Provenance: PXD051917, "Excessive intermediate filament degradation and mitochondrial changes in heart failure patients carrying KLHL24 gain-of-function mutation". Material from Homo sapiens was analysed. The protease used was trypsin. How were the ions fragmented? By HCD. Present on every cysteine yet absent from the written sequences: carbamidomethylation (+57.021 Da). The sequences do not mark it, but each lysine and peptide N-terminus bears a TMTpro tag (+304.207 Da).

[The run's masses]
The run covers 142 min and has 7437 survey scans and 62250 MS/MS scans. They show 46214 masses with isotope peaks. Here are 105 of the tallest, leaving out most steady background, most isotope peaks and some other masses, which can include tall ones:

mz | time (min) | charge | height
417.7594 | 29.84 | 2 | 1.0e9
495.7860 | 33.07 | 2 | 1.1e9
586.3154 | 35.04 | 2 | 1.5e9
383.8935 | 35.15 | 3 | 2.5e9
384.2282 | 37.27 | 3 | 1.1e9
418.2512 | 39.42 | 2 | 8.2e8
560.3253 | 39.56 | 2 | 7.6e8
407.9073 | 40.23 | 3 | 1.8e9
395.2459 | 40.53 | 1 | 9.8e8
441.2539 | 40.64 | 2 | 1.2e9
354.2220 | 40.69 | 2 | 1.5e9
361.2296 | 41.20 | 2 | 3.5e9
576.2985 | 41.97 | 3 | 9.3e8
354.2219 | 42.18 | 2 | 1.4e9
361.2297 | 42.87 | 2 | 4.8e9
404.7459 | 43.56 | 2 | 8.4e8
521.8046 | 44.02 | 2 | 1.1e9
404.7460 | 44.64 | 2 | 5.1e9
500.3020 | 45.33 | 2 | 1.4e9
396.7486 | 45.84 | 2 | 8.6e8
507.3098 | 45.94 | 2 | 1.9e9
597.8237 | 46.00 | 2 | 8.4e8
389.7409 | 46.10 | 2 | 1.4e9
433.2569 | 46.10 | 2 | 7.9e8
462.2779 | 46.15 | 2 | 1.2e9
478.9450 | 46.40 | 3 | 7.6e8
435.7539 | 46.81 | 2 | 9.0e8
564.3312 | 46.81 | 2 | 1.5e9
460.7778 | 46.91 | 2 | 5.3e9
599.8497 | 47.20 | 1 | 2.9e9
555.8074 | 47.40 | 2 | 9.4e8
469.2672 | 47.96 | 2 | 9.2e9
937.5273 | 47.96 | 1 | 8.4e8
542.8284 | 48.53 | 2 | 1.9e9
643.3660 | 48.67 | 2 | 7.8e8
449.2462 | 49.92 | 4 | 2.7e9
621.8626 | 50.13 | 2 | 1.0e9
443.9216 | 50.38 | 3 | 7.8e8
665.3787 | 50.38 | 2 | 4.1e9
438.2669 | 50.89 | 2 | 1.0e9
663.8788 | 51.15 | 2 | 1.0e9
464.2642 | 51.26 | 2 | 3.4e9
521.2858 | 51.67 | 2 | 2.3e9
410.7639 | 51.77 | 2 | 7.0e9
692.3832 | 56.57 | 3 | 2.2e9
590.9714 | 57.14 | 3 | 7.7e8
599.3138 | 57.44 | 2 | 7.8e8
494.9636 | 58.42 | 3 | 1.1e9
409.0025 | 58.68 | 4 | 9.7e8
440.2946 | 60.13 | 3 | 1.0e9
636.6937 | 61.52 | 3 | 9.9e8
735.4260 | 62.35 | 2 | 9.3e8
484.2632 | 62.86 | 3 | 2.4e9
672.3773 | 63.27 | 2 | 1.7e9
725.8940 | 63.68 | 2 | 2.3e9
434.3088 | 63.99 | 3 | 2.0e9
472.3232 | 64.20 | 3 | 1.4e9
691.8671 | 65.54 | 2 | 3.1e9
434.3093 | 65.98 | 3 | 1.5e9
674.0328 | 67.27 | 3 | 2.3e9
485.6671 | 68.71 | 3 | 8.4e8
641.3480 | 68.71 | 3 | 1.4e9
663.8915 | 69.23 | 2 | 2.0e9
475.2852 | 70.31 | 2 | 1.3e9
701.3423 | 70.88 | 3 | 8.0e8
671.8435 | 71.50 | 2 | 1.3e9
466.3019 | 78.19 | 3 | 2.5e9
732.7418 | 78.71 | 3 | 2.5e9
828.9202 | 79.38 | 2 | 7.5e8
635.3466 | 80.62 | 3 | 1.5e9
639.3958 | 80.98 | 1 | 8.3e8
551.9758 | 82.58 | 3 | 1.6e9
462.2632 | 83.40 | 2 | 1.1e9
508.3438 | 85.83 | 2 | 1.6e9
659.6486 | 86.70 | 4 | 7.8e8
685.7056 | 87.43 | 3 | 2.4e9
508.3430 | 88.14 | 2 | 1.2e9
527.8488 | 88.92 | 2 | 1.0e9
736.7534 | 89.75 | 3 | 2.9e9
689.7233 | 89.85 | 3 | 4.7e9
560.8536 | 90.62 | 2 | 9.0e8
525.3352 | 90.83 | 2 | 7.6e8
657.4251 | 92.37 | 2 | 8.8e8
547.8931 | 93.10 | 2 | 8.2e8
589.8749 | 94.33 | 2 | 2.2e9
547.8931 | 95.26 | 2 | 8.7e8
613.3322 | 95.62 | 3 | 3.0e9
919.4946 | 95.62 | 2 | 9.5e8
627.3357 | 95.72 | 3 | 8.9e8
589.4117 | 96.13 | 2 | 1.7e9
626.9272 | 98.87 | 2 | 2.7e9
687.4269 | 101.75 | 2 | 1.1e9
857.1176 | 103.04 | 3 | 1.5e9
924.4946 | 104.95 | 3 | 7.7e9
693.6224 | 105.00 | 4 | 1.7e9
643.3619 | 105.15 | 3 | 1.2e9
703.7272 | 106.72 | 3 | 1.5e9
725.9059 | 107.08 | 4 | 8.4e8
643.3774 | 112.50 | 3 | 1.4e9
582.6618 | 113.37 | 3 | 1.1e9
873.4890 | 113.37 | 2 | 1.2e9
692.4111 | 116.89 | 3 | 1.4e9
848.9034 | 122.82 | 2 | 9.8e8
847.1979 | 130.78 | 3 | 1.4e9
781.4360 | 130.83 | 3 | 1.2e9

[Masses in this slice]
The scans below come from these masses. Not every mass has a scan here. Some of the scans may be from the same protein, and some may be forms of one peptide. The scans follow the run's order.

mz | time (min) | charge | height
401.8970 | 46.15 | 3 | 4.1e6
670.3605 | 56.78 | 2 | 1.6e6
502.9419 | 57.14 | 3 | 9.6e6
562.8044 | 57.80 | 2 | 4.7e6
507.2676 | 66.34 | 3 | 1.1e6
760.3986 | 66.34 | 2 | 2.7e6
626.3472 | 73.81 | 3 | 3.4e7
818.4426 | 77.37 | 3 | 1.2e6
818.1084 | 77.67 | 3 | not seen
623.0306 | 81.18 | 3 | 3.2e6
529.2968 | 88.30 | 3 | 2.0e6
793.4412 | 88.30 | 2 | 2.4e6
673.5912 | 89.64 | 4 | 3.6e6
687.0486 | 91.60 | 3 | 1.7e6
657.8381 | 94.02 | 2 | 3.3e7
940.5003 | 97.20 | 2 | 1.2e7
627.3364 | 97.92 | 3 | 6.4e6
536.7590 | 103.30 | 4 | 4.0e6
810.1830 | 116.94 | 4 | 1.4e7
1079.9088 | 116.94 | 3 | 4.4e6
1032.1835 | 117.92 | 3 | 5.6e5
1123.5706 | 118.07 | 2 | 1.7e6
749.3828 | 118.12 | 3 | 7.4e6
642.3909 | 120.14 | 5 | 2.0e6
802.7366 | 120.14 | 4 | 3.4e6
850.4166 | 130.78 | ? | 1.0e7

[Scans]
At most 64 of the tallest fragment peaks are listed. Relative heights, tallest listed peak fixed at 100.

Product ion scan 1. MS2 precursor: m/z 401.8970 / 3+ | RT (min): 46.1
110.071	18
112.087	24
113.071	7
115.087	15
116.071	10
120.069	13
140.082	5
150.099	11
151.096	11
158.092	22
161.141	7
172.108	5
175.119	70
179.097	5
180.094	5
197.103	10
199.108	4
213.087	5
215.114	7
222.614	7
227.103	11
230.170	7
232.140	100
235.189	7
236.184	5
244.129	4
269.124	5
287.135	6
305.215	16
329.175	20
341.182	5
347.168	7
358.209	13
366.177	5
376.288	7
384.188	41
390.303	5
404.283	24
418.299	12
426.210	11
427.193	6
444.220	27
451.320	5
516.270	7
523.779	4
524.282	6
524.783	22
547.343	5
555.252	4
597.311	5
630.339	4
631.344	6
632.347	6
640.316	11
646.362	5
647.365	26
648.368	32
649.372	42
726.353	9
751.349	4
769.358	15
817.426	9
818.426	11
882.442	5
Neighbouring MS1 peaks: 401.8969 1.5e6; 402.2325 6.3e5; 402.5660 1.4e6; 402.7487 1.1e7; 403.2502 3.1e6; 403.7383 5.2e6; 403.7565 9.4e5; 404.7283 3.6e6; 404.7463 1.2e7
Assignments: 175.119 -> y1 +R; 232.140 -> y2 +G; 347.168 -> y3 +D; 444.220 -> y4 +P; 222.614 -> y4 2+; 329.175 -> y6 2+ +GR; 418.299 -> b1 +L; 547.343 -> b2 +E; 158.092 -> y1-NH3; 215.114 -> y2-NH3; 426.210 -> y4-H2O; 427.193 -> y4-NH3; 640.316 -> y6-NH3; 769.358 -> y7-NH3; 390.303 -> a1; 112.087 -> Imm-R-NH3; 305.215 -> cleaved tag
Top candidate: LEGRPDGR (confidence 99%)
Protein: Myotubularin-related protein 5 (SBF1, O95248)

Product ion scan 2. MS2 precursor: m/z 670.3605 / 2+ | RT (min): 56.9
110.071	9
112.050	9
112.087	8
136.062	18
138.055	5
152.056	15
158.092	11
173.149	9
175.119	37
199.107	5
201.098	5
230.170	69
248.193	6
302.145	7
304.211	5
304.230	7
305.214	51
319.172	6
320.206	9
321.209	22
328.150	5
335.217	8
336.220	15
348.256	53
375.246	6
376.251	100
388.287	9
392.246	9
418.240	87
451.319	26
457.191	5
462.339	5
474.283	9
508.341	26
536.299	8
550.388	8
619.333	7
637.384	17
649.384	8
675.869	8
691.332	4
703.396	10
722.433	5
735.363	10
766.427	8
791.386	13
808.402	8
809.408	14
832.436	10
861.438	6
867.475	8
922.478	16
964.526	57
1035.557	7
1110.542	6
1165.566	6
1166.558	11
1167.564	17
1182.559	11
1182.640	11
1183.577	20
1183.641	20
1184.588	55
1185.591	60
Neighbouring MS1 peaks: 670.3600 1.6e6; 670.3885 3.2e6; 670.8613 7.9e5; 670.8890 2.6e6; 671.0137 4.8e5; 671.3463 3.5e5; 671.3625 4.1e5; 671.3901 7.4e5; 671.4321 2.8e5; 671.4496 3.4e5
Assignments: 175.119 -> y1 +R; 319.172 -> y3 +GS; 418.240 -> y4 +V; 691.332 -> y7 +GTD; 861.438 -> y9 +GL; 392.246 -> b1 +S; 536.299 -> b3 +SG; 649.384 -> b4 +L; 922.478 -> b7 +GTD; 158.092 -> y1-NH3; 302.145 -> y3-NH3; 112.087 -> Imm-R-NH3; 305.214 -> cleaved tag
Top candidate: SSGLGTDVGSR (confidence 99%)
Protein: Myotubularin-related protein 5 (SBF1, O95248)
Likely also present: APTEEGK, charge 2, m/z 670.39; its peaks: 451.319 -> y1; 508.341 -> y2; 637.384 -> y3; 703.396 -> b4; 766.427 -> y4; 832.436 -> b5; 867.475 -> y5; 964.526 -> y6

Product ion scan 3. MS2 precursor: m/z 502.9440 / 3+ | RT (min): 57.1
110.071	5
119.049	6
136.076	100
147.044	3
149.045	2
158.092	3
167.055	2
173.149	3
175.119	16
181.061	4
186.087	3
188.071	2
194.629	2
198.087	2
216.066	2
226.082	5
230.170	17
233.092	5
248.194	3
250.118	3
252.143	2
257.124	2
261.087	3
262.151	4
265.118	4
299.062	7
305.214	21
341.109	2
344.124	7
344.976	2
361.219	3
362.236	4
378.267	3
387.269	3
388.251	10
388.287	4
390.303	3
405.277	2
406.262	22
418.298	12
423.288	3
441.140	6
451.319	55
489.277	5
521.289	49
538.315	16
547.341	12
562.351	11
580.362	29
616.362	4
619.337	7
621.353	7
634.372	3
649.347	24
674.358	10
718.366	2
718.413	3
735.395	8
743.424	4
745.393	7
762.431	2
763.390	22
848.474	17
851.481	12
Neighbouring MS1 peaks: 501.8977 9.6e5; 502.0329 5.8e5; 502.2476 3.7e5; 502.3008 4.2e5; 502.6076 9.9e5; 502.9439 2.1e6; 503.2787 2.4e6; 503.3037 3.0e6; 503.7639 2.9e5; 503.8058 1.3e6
Assignments: 175.119 -> y1 +R; 262.151 -> y2 +S; 361.219 -> y3 +V; 489.277 -> y4 +Q; 674.358 -> y6 +GQ; 745.393 -> y7 +A; 418.298 -> b1 +L; 547.341 -> b2 +E; 634.372 -> b3 +S; 762.431 -> b4 +Q; 158.092 -> y1-NH3; 616.362 -> b3-H2O; 390.303 -> a1; 305.214 -> cleaved tag
Top candidate: LESQAGQQVSR (confidence 90%)
Protein: Tuberin (TSC2, P49815)

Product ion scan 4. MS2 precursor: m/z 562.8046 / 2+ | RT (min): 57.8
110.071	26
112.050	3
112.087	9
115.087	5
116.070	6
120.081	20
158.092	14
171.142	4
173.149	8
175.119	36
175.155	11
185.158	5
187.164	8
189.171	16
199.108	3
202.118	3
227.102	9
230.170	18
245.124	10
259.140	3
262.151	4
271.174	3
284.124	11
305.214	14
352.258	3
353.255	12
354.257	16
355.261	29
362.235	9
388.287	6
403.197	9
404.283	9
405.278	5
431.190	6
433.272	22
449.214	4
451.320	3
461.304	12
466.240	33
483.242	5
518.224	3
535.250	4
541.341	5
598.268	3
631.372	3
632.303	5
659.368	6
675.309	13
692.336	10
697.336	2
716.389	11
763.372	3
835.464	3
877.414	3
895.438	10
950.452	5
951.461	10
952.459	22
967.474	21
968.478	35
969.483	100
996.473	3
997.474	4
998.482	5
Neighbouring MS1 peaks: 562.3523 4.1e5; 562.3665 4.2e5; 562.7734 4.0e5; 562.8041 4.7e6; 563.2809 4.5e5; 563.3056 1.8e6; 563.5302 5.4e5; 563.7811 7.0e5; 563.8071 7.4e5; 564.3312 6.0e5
Assignments: 175.119 -> y1 +R; 262.151 -> y2 +S; 466.240 -> y4 +GF; 692.336 -> y6 +PE; 763.372 -> y7 +A; 362.235 -> b1 +G; 433.272 -> b2 +A; 659.368 -> b4 +PE; 716.389 -> b5 +G; 158.092 -> y1-NH3; 245.124 -> y2-NH3; 449.214 -> y4-NH3; 675.309 -> y6-NH3; 405.278 -> a2; 631.372 -> a4; 284.124 -> internal-PEG; 431.190 -> internal-PEGF; 518.224 -> internal-PEGFS; 112.087 -> Imm-R-NH3; 120.081 -> Imm-F; 305.214 -> cleaved tag
Top candidate: GAPEGFSR (confidence 99%)
Protein: Tuberin (TSC2, P49815)

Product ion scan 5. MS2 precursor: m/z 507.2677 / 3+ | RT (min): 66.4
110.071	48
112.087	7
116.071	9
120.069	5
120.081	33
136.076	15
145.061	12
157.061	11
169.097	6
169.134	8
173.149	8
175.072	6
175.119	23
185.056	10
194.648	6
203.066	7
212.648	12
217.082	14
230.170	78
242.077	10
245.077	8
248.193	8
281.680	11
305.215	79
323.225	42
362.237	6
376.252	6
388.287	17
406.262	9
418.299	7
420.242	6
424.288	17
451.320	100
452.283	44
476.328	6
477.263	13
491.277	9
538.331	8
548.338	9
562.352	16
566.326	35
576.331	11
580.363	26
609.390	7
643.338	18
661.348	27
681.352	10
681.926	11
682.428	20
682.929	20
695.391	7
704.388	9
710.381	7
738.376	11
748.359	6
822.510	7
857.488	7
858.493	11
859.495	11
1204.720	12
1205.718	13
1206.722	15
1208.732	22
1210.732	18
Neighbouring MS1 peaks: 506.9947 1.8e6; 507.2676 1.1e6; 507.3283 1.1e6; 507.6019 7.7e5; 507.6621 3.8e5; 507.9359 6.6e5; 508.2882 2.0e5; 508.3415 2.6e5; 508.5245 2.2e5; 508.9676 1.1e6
Assignments: 451.320 -> y1 +K; 580.363 -> y2 +E; 695.391 -> y3 +D; 452.283 -> b1 +F; 566.326 -> b2 +N; 681.352 -> b3 +D; 738.376 -> b4 +G; 562.352 -> y2-H2O; 281.680 -> y2-H2O 2+; 424.288 -> a1; 538.331 -> a2; 710.381 -> a4; 120.081 -> Imm-F; 305.215 -> cleaved tag
Top candidate: FNDGSDEK (confidence 99%)
Protein: ATP synthase F(1) complex subunit alpha, mitochondrial (ATP5F1A, P25705)

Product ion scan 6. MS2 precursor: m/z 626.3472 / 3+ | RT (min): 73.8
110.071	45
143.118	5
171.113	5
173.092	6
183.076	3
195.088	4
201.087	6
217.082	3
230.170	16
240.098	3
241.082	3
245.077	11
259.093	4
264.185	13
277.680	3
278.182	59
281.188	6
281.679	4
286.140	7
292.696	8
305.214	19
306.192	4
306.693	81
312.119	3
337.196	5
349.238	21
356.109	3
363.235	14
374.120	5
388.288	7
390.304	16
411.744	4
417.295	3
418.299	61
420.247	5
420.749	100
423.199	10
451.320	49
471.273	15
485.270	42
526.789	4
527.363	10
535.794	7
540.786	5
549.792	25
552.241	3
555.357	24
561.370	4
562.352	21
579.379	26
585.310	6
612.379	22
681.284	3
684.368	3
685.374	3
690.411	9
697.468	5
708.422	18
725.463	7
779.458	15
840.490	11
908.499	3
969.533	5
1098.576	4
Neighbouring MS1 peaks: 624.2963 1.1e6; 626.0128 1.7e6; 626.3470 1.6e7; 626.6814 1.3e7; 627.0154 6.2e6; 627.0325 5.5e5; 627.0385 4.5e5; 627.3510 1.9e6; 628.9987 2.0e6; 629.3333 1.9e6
Assignments: 451.320 -> y1 +K; 579.379 -> y2 +Q; 708.422 -> y3 +E; 779.458 -> y4 +A; 908.499 -> y5 +E; 418.299 -> b1 +L; 555.357 -> b2 +H; 278.182 -> b2 2+; 612.379 -> b3 +G; 306.693 -> b3 2+; 725.463 -> b4 +L; 363.235 -> b4 2+; 840.490 -> b5 +D; 420.749 -> b5 2+; 969.533 -> b6 +E; 485.270 -> b6 2+; 1098.576 -> b7 +E; 549.792 -> b7 2+; 585.310 -> b8 2+ +A; 561.370 -> y2-H2O; 562.352 -> y2-NH3; 281.679 -> y2-NH3 2+; 690.411 -> y3-H2O; 411.744 -> b5-H2O 2+; 540.786 -> b7-H2O 2+; 390.304 -> a1; 527.363 -> a2; 697.468 -> a4; 143.118 -> internal-GL-CO; 171.113 -> internal-GL; 173.092 -> internal-EA-CO; 183.076 -> internal-EA-H2O; 195.088 -> internal-HG; 201.087 -> internal-EA; 217.082 -> internal-DE-CO; 241.082 -> internal-EE-H2O; 245.077 -> internal-DE; 259.093 -> internal-EE; 286.140 -> internal-GLD; 356.109 -> internal-DEE-H2O; 374.120 -> internal-DEE; 423.199 -> internal-HGLD; 110.071 -> Imm-H; 305.214 -> cleaved tag
Top candidate: LHGLDEEAEQK (confidence 99%)
Protein: DNA replication licensing factor MCM4 (MCM4, P33991)

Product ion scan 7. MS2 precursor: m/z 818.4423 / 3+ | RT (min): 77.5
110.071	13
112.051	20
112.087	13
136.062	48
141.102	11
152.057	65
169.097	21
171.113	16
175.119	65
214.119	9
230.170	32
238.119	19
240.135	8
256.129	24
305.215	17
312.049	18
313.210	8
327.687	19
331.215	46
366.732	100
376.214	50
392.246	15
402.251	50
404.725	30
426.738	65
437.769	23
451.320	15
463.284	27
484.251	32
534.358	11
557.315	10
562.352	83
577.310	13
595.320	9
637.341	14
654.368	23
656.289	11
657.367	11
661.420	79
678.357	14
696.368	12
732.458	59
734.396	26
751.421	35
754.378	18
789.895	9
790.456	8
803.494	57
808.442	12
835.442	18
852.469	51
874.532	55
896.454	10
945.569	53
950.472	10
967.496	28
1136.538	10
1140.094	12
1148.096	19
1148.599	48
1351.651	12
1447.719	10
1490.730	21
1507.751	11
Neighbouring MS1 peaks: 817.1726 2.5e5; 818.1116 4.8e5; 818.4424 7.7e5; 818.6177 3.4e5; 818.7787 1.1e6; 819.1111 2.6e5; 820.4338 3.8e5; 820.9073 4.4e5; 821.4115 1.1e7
Assignments: 175.119 -> y1 +R; 557.315 -> y4 +PER; 654.368 -> y5 +P; 327.687 -> y5 2+; 751.421 -> y6 +P; 376.214 -> y6 2+; 852.469 -> y7 +T; 426.738 -> y7 2+; 967.496 -> y8 +D; 484.251 -> y8 2+; 1507.751 -> y14; 754.378 -> y14 2+; 789.895 -> y15 2+ +A; 896.454 -> y18 2+ +AAA; 392.246 -> b1 +S; 463.284 -> b2 +A; 562.352 -> b3 +V; 661.420 -> b4 +V; 732.458 -> b5 +A; 803.494 -> b6 +A; 874.532 -> b7 +A; 945.569 -> b8 +A; 313.210 -> y2-H2O; 637.341 -> y5-NH3; 734.396 -> y6-NH3; 835.442 -> y7-NH3; 950.472 -> y8-NH3; 1136.538 -> y10-NH3; 1490.730 -> y14-NH3; 534.358 -> a3; 141.102 -> internal-AP-CO; 169.097 -> internal-AP; 171.113 -> internal-AV; 214.119 -> internal-AAA; 238.119 -> internal-PAS-H2O; 240.135 -> internal-AAP; 256.129 -> internal-PAS; 577.310 -> internal-PPPER; 112.087 -> Imm-R-NH3; 305.215 -> cleaved tag
Top candidate: SAVVAAAAPASVADDTPPPERR selected as M+1 (confidence 99%)
Protein: CXXC-type zinc finger protein 5 (CXXC5, Q7LFL8)

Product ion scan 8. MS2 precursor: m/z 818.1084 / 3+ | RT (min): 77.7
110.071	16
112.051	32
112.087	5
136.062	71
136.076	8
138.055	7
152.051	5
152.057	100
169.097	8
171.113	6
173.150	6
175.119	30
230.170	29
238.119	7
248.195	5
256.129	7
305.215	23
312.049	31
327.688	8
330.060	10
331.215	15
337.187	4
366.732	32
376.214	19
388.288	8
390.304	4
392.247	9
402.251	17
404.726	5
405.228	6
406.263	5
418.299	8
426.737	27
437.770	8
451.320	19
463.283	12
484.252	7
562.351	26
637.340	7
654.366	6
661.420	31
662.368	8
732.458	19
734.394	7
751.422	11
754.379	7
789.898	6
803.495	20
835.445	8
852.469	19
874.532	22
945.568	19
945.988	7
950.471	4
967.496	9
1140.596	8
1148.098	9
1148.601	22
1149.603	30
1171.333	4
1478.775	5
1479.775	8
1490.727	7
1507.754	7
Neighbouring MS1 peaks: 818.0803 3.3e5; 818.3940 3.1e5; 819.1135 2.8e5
Assignments: 175.119 -> y1 +R; 654.366 -> y5; 327.688 -> y5 2+; 751.422 -> y6 +P; 376.214 -> y6 2+; 852.469 -> y7 +T; 426.737 -> y7 2+; 967.496 -> y8 +D; 484.252 -> y8 2+; 1507.754 -> y14; 754.379 -> y14 2+; 789.898 -> y15 2+ +A; 945.988 -> y19 2+; 392.247 -> b1 +S; 463.283 -> b2 +A; 562.351 -> b3 +V; 661.420 -> b4 +V; 732.458 -> b5 +A; 803.495 -> b6 +A; 874.532 -> b7 +A; 945.568 -> b8 +A; 637.340 -> y5-NH3; 734.394 -> y6-NH3; 835.445 -> y7-NH3; 950.471 -> y8-NH3; 1490.727 -> y14-NH3; 238.119 -> internal-PAS-H2O; 256.129 -> internal-PAS; 112.087 -> Imm-R-NH3; 305.215 -> cleaved tag
Top candidate: SAVVAAAAPASVADDTPPPERR (confidence 99%)
Protein: CXXC-type zinc finger protein 5 (CXXC5, Q7LFL8)

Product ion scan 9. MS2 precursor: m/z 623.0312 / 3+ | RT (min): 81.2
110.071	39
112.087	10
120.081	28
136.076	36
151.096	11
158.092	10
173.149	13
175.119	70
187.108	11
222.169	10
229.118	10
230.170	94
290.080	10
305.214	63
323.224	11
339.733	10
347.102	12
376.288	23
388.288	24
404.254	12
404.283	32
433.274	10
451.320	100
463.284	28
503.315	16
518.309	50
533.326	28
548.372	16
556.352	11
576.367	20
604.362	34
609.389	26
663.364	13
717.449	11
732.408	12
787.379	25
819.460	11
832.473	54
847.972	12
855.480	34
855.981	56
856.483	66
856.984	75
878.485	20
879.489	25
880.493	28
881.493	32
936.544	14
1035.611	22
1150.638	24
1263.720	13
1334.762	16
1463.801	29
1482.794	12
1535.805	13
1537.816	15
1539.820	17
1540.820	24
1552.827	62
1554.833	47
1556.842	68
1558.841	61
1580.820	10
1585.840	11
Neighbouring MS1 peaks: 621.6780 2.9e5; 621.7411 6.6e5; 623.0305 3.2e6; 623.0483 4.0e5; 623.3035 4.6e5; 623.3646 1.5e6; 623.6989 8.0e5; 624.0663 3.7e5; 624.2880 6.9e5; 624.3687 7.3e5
Assignments: 175.119 -> y1 +R; 339.733 -> y3 2+ +AK; 404.254 -> y4 2+ +E; 936.544 -> y5 +E; 1035.611 -> y6 +V; 518.309 -> y6 2+; 1150.638 -> y7 +D; 1263.720 -> y8 +I; 1334.762 -> y9 +A; 1463.801 -> y10 +E; 732.408 -> y10 2+; 404.283 -> b1 +V; 533.326 -> b2 +E; 604.362 -> b3 +A; 717.449 -> b4 +I; 832.473 -> b5 +D; 158.092 -> y1-NH3; 376.288 -> a1; 576.367 -> a3; 112.087 -> Imm-R-NH3; 305.214 -> cleaved tag
Top candidate: VEAIDVEEAKR (confidence 99%)
Protein: DNA replication licensing factor MCM4 (MCM4, P33991)

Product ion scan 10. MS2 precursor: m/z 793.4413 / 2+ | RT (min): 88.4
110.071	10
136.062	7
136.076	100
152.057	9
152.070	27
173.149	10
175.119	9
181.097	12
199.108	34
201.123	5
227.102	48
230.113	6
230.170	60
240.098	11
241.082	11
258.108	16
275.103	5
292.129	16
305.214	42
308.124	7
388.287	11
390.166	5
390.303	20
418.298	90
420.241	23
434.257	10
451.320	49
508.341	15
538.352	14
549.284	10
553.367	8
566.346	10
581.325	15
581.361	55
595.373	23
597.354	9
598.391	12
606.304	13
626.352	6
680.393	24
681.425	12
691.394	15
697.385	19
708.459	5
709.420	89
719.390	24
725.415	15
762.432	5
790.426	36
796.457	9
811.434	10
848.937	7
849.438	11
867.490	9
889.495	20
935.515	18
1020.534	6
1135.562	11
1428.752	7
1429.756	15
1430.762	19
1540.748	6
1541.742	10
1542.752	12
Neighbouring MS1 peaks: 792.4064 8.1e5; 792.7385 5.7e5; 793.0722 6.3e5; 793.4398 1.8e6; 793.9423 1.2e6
Assignments: 451.320 -> y1 +K; 566.346 -> y2 +D; 697.385 -> y3 +M; 796.457 -> y4 +V; 867.490 -> y5 +A; 420.241 -> b1 +D; 549.284 -> b2 +E; 606.304 -> b3 +G; 719.390 -> b4 +L; 790.426 -> b5 +A; 889.495 -> b6 +V; 1020.534 -> b7 +M; 1135.562 -> b8 +D; 691.394 -> a4; 762.432 -> a5; 305.214 -> cleaved tag
Top candidate: DEGLAVMDK (confidence 99%)
Protein: Aspartyl/asparaginyl beta-hydroxylase (ASPH, Q12797)

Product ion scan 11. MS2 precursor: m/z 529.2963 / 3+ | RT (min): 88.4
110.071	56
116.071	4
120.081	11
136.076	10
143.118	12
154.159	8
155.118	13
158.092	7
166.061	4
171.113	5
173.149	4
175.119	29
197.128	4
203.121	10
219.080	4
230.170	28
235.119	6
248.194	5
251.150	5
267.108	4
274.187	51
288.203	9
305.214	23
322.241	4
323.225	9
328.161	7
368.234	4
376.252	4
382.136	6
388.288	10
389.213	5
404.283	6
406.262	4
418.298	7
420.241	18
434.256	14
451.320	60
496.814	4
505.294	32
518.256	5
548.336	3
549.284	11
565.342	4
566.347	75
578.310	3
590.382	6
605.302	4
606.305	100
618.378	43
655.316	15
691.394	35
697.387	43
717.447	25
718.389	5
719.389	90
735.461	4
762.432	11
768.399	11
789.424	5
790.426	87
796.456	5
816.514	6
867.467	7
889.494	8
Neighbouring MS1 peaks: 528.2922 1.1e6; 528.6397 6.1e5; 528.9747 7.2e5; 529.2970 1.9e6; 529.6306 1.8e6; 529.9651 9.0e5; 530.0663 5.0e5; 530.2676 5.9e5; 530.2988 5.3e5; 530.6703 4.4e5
The same neutral mass as scan 10, at another charge and at about the same time. Shared peaks include that scan's b3, b4, b5, b6, y1, y2, y3 and y4.
Assignments: 451.320 -> y1 +K; 566.347 -> y2 +D; 697.387 -> y3 +M; 796.456 -> y4 +V; 420.241 -> b1 +D; 549.284 -> b2 +E; 606.305 -> b3 +G; 719.389 -> b4 +L; 790.426 -> b5 +A; 889.494 -> b6 +V; 548.336 -> y2-H2O; 578.310 -> a3; 691.394 -> a4; 762.432 -> a5; 143.118 -> internal-GL-CO; 171.113 -> internal-GL; 305.214 -> cleaved tag
Top candidate: DEGLAVMDK (confidence 99%)
Protein: Aspartyl/asparaginyl beta-hydroxylase (ASPH, Q12797)
Likely also present: EALVVLHEDVR, charge 3, m/z 528.64; its peaks: 175.119 -> y1; 274.187 -> y2; 389.213 -> y3; 505.294 -> b2; 518.256 -> y4; 618.378 -> b3; 655.316 -> y5; 717.447 -> b4; 768.399 -> y6; 816.514 -> b5; 867.467 -> y7

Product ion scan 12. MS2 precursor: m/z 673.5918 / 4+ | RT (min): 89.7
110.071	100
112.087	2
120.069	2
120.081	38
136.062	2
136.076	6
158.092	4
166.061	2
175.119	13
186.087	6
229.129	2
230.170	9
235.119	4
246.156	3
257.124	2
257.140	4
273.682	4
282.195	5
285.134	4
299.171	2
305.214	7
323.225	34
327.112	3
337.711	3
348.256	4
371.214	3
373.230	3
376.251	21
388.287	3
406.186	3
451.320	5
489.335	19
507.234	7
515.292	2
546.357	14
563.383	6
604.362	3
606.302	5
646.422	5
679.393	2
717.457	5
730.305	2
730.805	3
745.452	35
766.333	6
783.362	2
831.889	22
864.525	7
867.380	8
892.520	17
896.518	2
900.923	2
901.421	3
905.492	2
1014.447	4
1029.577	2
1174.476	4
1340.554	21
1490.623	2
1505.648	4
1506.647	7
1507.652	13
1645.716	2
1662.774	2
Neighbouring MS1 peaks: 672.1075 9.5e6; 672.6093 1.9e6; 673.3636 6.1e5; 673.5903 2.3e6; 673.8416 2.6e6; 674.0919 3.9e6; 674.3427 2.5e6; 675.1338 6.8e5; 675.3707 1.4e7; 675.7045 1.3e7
Assignments: none made
Top candidate: none found

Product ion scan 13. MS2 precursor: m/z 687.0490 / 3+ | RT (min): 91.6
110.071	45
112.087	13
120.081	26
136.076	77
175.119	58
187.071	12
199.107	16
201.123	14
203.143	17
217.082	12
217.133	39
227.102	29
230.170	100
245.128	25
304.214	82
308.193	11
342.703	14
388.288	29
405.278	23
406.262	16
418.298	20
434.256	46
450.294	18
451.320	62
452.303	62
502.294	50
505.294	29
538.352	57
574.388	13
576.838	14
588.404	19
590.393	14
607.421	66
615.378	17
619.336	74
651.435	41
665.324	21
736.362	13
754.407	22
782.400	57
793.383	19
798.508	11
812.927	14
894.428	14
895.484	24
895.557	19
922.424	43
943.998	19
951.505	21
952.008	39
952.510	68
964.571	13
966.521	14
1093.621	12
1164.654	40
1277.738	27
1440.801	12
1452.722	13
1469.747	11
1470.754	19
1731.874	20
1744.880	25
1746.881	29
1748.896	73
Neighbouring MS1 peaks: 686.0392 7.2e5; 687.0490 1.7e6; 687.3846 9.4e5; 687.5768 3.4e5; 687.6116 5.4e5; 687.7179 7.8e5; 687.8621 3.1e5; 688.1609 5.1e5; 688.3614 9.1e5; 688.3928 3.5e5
Assignments: 175.119 -> y1 +R; 607.421 -> y2 +K; 304.214 -> y2 2+; 964.571 -> y5 +ELD; 1093.621 -> y6 +E; 1164.654 -> y7 +A; 1277.738 -> y8 +I; 1440.801 -> y9 +Y; 434.256 -> b1 +E; 505.294 -> b2 +A; 619.336 -> b3 +N; 782.400 -> b4 +Y; 895.484 -> b5 +I; 966.521 -> b6 +A; 1452.722 -> b10; 590.393 -> y2-NH3; 406.262 -> a1; 754.407 -> a4; 112.087 -> Imm-R-NH3; 136.076 -> Imm-Y
Top candidate: EANYIAEELDKR (confidence 99%)
Protein: Kinesin-like protein KIF13B (KIF13B, Q9NQT8)

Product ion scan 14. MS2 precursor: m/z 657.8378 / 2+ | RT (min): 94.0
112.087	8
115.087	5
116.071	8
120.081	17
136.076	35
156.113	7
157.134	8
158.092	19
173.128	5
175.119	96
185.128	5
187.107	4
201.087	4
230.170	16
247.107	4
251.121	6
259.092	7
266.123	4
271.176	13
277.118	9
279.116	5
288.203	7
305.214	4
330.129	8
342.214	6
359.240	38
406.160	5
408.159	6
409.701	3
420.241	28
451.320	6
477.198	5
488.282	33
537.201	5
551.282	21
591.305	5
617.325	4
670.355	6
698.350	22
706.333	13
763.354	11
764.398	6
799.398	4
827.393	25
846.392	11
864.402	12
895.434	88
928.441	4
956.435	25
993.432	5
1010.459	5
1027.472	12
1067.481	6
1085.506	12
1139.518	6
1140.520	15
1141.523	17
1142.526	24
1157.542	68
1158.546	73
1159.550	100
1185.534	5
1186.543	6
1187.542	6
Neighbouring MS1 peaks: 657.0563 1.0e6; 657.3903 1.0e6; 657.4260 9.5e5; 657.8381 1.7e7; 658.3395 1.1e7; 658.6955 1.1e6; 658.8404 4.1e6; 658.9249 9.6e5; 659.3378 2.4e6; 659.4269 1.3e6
Assignments: 175.119 -> y1 +R; 288.203 -> y2 +L; 359.240 -> y3 +A; 488.282 -> y4 +E; 617.325 -> y5 +E; 764.398 -> y6 +F; 895.434 -> y7 +M; 420.241 -> b1 +D; 551.282 -> b2 +M; 698.350 -> b3 +F; 827.393 -> b4 +E; 956.435 -> b5 +E; 1027.472 -> b6 +A; 158.092 -> y1-NH3; 271.176 -> y2-NH3; 342.214 -> y3-NH3; 670.355 -> a3; 799.398 -> a4; 928.441 -> a5; 157.134 -> internal-AL-CO; 185.128 -> internal-AL; 201.087 -> internal-EA; 251.121 -> internal-MF-CO; 259.092 -> internal-EE; 277.118 -> internal-FE; 279.116 -> internal-MF; 330.129 -> internal-EEA; 406.160 -> internal-FEE; 408.159 -> internal-MFE; 477.198 -> internal-FEEA; 537.201 -> internal-MFEE; 112.087 -> Imm-R-NH3; 120.081 -> Imm-F; 305.214 -> cleaved tag
Top candidate: DMFEEALR (confidence 99%)
Protein: DNA replication licensing factor MCM4 (MCM4, P33991)

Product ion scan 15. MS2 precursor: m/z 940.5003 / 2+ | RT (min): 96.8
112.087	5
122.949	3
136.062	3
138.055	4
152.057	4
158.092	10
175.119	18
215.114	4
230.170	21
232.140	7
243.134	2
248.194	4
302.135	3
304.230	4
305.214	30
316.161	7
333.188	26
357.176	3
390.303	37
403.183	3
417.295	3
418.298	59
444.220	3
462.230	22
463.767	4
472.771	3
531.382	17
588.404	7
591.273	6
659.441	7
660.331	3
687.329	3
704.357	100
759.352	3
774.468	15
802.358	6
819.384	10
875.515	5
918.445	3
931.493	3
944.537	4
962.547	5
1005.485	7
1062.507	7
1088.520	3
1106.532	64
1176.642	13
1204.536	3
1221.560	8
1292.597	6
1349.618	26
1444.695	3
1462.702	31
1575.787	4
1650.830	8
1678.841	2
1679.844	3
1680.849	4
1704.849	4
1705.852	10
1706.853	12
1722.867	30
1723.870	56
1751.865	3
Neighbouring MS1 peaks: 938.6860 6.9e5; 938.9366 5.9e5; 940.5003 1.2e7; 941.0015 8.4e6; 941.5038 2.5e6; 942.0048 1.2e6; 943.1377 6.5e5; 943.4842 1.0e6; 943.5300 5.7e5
Assignments: 175.119 -> y1 +R; 232.140 -> y2 +G; 333.188 -> y3 +T; 462.230 -> y4 +E; 591.273 -> y5 +E; 704.357 -> y6 +L; 819.384 -> y7 +D; 918.445 -> y8 +V; 1005.485 -> y9 +S; 1106.532 -> y10 +T; 1221.560 -> y11 +D; 1292.597 -> y12 +A; 1349.618 -> y13 +G; 1462.702 -> y14 +L; 418.298 -> b1 +I; 531.382 -> b2 +L; 588.404 -> b3 +G; 659.441 -> b4 +A; 774.468 -> b5 +D; 875.515 -> b6 +T; 962.547 -> b7 +S; 1176.642 -> b9 +VD; 158.092 -> y1-NH3; 215.114 -> y2-NH3; 316.161 -> y3-NH3; 444.220 -> y4-H2O; 687.329 -> y6-NH3; 802.358 -> y7-NH3; 1088.520 -> y10-H2O; 1204.536 -> y11-NH3; 1444.695 -> y14-H2O; 944.537 -> b7-H2O; 390.303 -> a1; 931.493 -> prec-H2O 2+; 243.134 -> internal-LE; 302.135 -> internal-SVD; 357.176 -> internal-LGAD; 403.183 -> internal-DTSV; 112.087 -> Imm-R-NH3; 305.214 -> cleaved tag
Top candidate: ILGADTSVDLEETGR (confidence 99%)
Protein: ATP synthase F(1) complex subunit alpha, mitochondrial (ATP5F1A, P25705)

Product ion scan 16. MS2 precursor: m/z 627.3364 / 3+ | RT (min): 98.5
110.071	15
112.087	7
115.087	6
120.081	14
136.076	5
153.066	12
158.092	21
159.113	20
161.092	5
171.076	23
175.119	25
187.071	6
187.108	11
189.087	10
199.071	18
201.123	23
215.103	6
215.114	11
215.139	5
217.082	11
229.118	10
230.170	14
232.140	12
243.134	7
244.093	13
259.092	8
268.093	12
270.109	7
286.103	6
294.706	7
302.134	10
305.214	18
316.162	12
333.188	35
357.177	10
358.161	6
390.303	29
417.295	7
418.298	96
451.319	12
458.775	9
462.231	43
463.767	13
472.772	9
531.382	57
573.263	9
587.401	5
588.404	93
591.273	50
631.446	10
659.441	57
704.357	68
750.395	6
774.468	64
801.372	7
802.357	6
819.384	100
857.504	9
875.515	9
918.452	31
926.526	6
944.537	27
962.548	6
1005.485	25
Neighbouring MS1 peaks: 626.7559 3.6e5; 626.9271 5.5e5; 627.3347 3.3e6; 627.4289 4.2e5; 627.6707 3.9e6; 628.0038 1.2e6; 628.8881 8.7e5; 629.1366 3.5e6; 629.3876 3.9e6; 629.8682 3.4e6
Same neutral mass as scan 15, in a different charge state, but 2 min later. Recurring here: that scan's y2, y3, y4, y5, y6, y7, y8 and y9.
Assignments: 175.119 -> y1 +R; 232.140 -> y2 +G; 333.188 -> y3 +T; 462.231 -> y4 +E; 591.273 -> y5 +E; 704.357 -> y6 +L; 819.384 -> y7 +D; 918.452 -> y8 +V; 1005.485 -> y9 +S; 418.298 -> b1 +I; 531.382 -> b2 +L; 588.404 -> b3 +G; 659.441 -> b4 +A; 774.468 -> b5 +D; 875.515 -> b6 +T; 962.548 -> b7 +S; 158.092 -> y1-NH3; 215.114 -> y2-NH3; 316.162 -> y3-NH3; 573.263 -> y5-H2O; 801.372 -> y7-H2O; 802.357 -> y7-NH3; 857.504 -> b6-H2O; 944.537 -> b7-H2O; 390.303 -> a1; 631.446 -> a4; 159.113 -> internal-SV-CO; 161.092 -> internal-TS-CO; 171.076 -> internal-TS-H2O; 187.071 -> internal-AD; 187.108 -> internal-SV; 189.087 -> internal-TS; 199.071 -> internal-DT-H2O; 201.123 -> internal-DL-CO; 215.103 -> internal-VD; 215.139 -> internal-LE-CO; 217.082 -> internal-DT; 229.118 -> internal-DL; 243.134 -> internal-LE; 244.093 -> internal-GAD; 259.092 -> internal-EE; 302.134 -> internal-SVD; 357.177 -> internal-LGAD; 358.161 -> internal-DLE; 112.087 -> Imm-R-NH3; 305.214 -> cleaved tag
Top candidate: ILGADTSVDLEETGR (confidence 99%)
Protein: ATP synthase F(1) complex subunit alpha, mitochondrial (ATP5F1A, P25705)

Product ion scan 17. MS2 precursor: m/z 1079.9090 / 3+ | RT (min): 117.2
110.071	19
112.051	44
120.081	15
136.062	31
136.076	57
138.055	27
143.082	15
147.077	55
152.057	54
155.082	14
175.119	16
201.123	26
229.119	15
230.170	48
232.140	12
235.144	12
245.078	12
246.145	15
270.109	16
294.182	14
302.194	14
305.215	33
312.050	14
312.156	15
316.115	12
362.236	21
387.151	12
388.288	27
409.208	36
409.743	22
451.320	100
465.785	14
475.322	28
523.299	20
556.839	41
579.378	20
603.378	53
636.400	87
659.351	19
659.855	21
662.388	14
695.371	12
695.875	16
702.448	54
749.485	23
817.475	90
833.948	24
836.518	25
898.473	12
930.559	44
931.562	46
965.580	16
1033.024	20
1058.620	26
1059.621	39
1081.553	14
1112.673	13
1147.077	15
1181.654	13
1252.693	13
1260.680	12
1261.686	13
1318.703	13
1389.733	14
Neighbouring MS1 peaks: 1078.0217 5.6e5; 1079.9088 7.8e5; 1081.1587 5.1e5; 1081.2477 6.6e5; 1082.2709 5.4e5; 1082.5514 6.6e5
Assignments: 451.320 -> y1 +K; 579.378 -> y2 +Q; 636.400 -> y3 +G; 749.485 -> y4 +L; 836.518 -> y5 +S; 362.236 -> b1 +G; 475.322 -> b2 +L; 603.378 -> b3 +Q; 702.448 -> b4 +V; 817.475 -> b5 +D; 930.559 -> b6 +L; 1058.620 -> b7 +Q; 1260.680 -> b9 +SD; 1081.553 -> y19-H2O 2+; 316.115 -> internal-AED; 387.151 -> internal-AAED; 305.215 -> cleaved tag; 931.562 -> b6 isotope; 1261.686 -> b9 isotope
Top candidate: GLQVDLQSDGAAAEDIVASEQSLGQK (confidence 99%)
Protein: DNA replication licensing factor MCM4 (MCM4, P33991)

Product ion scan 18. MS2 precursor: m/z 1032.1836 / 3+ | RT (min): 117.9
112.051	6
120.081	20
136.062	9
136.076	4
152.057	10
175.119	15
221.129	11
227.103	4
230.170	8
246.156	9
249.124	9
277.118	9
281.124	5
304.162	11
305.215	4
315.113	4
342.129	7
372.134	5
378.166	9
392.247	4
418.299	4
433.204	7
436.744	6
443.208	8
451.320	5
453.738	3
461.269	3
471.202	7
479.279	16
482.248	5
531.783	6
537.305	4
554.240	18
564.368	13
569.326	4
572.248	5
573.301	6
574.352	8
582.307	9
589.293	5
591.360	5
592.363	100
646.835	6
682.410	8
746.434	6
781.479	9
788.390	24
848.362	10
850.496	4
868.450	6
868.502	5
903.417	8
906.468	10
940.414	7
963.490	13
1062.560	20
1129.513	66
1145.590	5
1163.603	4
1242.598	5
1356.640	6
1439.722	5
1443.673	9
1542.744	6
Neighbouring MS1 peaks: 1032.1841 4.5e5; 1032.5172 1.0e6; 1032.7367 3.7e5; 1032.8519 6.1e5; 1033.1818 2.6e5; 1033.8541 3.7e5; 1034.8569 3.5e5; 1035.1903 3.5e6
Assignments: 175.119 -> y1 +R; 304.162 -> y2 +E; 433.204 -> y3 +E; 589.293 -> y5 +GV; 788.390 -> y7 +AQ; 903.417 -> y8 +D; 1129.513 -> y10 +PE; 1242.598 -> y11 +I; 1356.640 -> y12 +N; 1443.673 -> y13 +S; 1542.744 -> y14 +V; 392.247 -> b1 +S; 479.279 -> b2 +S; 592.363 -> b3 +I; 746.434 -> b5 +PG; 906.468 -> b6 +C; 963.490 -> b7 +G; 1062.560 -> b8 +V; 1163.603 -> b9 +T; 1439.722 -> b11 +FE; 443.208 -> y8-H2O 2+; 461.269 -> b2-H2O; 574.352 -> b3-H2O; 1145.590 -> b9-H2O; 564.368 -> a3; 221.129 -> internal-TF-CO; 227.103 -> internal-PE; 249.124 -> internal-TF; 277.118 -> internal-FE; 315.113 -> internal-PGC; 342.129 -> internal-PED; 372.134 -> internal-PGCG; 378.166 -> internal-TFE; 471.202 -> internal-PGCGV; 572.248 -> internal-PGCGVT; 120.081 -> Imm-F; 305.215 -> cleaved tag
Top candidate: SSIPGCGVTFEIVSNIPEDAQGVEER (confidence 99%)
Protein: Kinesin-like protein KIF13B (KIF13B, Q9NQT8)

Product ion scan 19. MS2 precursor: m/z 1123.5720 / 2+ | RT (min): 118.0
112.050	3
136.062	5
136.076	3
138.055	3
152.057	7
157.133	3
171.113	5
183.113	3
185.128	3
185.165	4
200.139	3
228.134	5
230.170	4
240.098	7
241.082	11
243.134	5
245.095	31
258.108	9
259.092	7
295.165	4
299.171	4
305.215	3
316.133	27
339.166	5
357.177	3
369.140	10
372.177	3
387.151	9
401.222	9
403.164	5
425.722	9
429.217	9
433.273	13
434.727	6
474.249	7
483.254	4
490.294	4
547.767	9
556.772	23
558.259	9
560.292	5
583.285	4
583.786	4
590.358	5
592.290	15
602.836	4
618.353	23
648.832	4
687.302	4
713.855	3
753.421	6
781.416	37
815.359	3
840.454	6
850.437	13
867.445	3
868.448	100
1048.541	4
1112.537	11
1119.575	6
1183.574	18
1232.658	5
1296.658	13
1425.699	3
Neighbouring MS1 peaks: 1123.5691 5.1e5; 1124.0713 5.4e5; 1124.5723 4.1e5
Assignments: 295.165 -> y2 +IY; 433.273 -> b1 +Q; 490.294 -> b2 +G; 618.353 -> b3 +Q; 781.416 -> b4 +Y; 868.448 -> b5 +S; 1112.537 -> b7 +PM(ox); 1183.574 -> b8 +A; 1296.658 -> b9 +I; 1425.699 -> b10 +E; 850.437 -> b5-H2O; 1048.541 -> b7-CH4SO; 1119.575 -> b8-CH4SO; 1232.658 -> b9-CH4SO; 590.358 -> a3; 753.421 -> a4; 840.454 -> a5; 157.133 -> internal-AI-CO; 171.113 -> internal-VA; 185.128 -> internal-AI; 200.139 -> internal-QV-CO; 228.134 -> internal-QV; 240.098 -> internal-EQ-H2O; 241.082 -> internal-EE-H2O; 243.134 -> internal-IE; 245.095 -> internal-PM(ox); 258.108 -> internal-EQ; 259.092 -> internal-EE; 299.171 -> internal-QVA; 316.133 -> internal-PM(ox)A; 339.166 -> internal-EQV-H2O; 357.177 -> internal-EQV; 369.140 -> internal-EEQ-H2O; 372.177 -> internal-IEE; 387.151 -> internal-EEQ; 403.164 -> internal-SPM(ox)A; 429.217 -> internal-PM(ox)AI; 558.259 -> internal-PM(ox)AIE; 687.302 -> internal-PM(ox)AIEE; 136.076 -> Imm-Y; 305.215 -> cleaved tag
Top candidate: QGQYSPM(ox)AIEEQVAVIY (confidence 90%); else QGQYSP(ox)MAIEEQVAVIY (confidence 5%)
These differ only in where the modification sits.
Protein: ATP synthase F(1) complex subunit alpha, mitochondrial (ATP5F1A, P25705)

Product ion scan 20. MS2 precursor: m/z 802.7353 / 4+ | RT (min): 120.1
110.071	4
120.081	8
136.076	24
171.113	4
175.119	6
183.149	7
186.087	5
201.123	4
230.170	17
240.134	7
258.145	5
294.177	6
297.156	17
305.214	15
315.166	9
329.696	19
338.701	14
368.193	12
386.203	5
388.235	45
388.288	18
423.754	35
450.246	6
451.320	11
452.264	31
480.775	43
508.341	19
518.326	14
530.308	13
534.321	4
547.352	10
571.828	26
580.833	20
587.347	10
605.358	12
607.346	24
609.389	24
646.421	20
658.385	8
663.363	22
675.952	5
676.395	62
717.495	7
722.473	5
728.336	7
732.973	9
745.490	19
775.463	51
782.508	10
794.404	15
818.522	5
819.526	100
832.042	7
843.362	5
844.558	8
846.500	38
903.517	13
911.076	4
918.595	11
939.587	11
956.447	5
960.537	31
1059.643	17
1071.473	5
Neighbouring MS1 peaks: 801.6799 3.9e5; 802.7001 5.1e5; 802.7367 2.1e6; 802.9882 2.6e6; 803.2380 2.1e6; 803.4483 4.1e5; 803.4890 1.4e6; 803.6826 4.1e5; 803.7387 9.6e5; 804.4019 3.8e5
Assignments: 451.320 -> y1 +K; 508.341 -> y2 +G; 609.389 -> y3 +T; 722.473 -> y4 +L; 819.526 -> y5 +P; 918.595 -> y6 +V; 675.952 -> y7 2+ +K; 732.973 -> y8 2+ +N; 782.508 -> y9 2+ +V; 832.042 -> y10 2+ +V; 911.076 -> y12 2+ +SA; 939.587 -> y13 2+ +G; 518.326 -> b3 +GGV; 605.358 -> b4 +S; 676.395 -> b5 +A; 775.463 -> b6 +V; 846.500 -> b7 +A; 903.517 -> b8 +G; 960.537 -> b9 +G; 587.347 -> b4-H2O; 658.385 -> b5-H2O; 171.113 -> internal-AV; 186.087 -> internal-AGG; 201.123 -> internal-VT; 240.134 -> internal-VSA-H2O; 258.145 -> internal-VSA; 315.166 -> internal-GVSA; 547.352 -> internal-NK; 646.421 -> internal-VNK; 745.490 -> internal-VVNK; 305.214 -> cleaved tag
Top candidate: GGVSAVAGGVTAVGSAVVNKVPLTGK (confidence 99%)
Protein: Transmembrane protein 263 (TMEM263, Q8WUH6)
Likely also present: SAAEMYGSSFDLDYDFQR, charge 3, m/z 802.70; its peaks: 175.119 -> y1; 450.246 -> y3; 534.321 -> b3; 663.363 -> b4; 728.336 -> y5; 794.404 -> b5; 843.362 -> y6; 956.447 -> y7; 1071.473 -> y8

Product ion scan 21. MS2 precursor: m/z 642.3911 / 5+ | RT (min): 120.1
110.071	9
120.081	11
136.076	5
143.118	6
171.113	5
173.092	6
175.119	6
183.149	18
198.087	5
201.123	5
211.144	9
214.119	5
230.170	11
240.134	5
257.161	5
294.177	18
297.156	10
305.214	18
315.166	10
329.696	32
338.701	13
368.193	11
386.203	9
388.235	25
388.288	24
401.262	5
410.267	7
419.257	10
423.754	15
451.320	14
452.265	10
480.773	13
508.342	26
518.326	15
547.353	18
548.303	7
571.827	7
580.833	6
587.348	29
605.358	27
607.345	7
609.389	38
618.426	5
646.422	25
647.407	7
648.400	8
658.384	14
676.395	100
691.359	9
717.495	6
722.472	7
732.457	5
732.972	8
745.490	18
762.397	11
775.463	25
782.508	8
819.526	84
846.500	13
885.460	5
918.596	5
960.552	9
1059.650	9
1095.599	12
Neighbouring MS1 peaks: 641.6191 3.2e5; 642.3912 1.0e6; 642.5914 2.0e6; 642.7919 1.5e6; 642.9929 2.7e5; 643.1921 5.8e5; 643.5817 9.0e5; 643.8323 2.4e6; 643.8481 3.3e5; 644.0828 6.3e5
The same neutral mass as scan 20, at another charge and at about the same time. Recurring here: scan 20's y1, y2, y3, y4, y5, y6, y8 2+ and y9 2+.
Assignments: 451.320 -> y1 +K; 508.342 -> y2 +G; 609.389 -> y3 +T; 722.472 -> y4 +L; 819.526 -> y5 +P; 410.267 -> y5 2+; 918.596 -> y6 +V; 732.972 -> y8 2+ +NK; 782.508 -> y9 2+ +V; 419.257 -> b2 +GG; 518.326 -> b3 +V; 605.358 -> b4 +S; 676.395 -> b5 +A; 775.463 -> b6 +V; 846.500 -> b7 +A; 960.552 -> b9 +GG; 401.262 -> y5-H2O 2+; 587.348 -> b4-H2O; 658.384 -> b5-H2O; 648.400 -> a5; 143.118 -> internal-AV-CO; 171.113 -> internal-AV; 173.092 -> internal-TA; 183.149 -> internal-PL-CO; 201.123 -> internal-VT; 211.144 -> internal-PL; 214.119 -> internal-VN; 315.166 -> internal-GVSA; 547.353 -> internal-NK; 646.422 -> internal-VNK; 745.490 -> internal-VVNK; 305.214 -> cleaved tag
Top candidate: GGVSAVAGGVTAVGSAVVNKVPLTGK (confidence 99%)
Protein: Transmembrane protein 263 (TMEM263, Q8WUH6)

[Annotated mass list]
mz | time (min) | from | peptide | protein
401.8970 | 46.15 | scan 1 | LEGRPDGR | SBF1
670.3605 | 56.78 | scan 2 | SSGLGTDVGSR | SBF1
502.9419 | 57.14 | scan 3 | LESQAGQQVSR | TSC2
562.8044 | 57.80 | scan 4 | GAPEGFSR | TSC2
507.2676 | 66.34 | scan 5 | FNDGSDEK | ATP5F1A
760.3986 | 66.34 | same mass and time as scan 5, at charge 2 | FNDGSDEK | ATP5F1A
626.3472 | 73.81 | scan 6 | LHGLDEEAEQK | MCM4
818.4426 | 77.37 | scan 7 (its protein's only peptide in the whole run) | SAVVAAAAPASVADDTPPPERR selected as M+1 | CXXC5 (rests on one peptide)
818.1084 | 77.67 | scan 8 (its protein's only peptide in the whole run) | SAVVAAAAPASVADDTPPPERR | CXXC5 (rests on one peptide)
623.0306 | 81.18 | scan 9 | VEAIDVEEAKR | MCM4
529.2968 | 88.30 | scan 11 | DEGLAVMDK | ASPH
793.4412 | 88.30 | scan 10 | DEGLAVMDK | ASPH
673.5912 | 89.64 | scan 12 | unknown | -
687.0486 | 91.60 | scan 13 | EANYIAEELDKR | KIF13B
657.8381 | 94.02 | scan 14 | DMFEEALR | MCM4
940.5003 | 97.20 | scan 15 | ILGADTSVDLEETGR | ATP5F1A
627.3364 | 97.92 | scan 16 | ILGADTSVDLEETGR | ATP5F1A
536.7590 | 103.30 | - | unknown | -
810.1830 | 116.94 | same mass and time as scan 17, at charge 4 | GLQVDLQSDGAAAEDIVASEQSLGQK | MCM4
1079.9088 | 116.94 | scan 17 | GLQVDLQSDGAAAEDIVASEQSLGQK | MCM4
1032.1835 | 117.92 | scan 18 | SSIPGCGVTFEIVSNIPEDAQGVEER | KIF13B
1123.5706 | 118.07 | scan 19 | QGQYSPM(ox)AIEEQVAVIY (site uncertain) | ATP5F1A
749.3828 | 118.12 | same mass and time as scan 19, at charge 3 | QGQYSPM(ox)AIEEQVAVIY (site uncertain) | ATP5F1A
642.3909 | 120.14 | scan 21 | GGVSAVAGGVTAVGSAVVNKVPLTGK | TMEM263
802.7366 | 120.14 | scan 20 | GGVSAVAGGVTAVGSAVVNKVPLTGK | TMEM263
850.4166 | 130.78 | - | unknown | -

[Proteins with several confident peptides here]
- Scans 1 and 2: 2 peptides of Myotubularin-related protein 5 (SBF1, O95248). These scans cover residues 1288-1298 and 1685-1692 of its 1868 residues.
- Scans 3 and 4: 2 peptides of Tuberin (TSC2, P49815). These scans cover residues 752-759 and 1112-1122 of its 1807 residues.
- Scans 5, 15, 16 and 19: 3 peptides of ATP synthase F(1) complex subunit alpha, mitochondrial (ATP5F1A, P25705). These scans cover residues 59-73, 232-239 and 473-489 of its 553 residues.
- Scans 6, 9, 14 and 17: 4 peptides of DNA replication licensing factor MCM4 (MCM4, P33991). These scans cover residues 124-149, 429-439, 753-763 and 838-845 of its 863 residues.
- Scans 13 and 18: 2 peptides of Kinesin-like protein KIF13B (KIF13B, Q9NQT8). These scans cover residues 699-710 and 1293-1318 of its 1826 residues.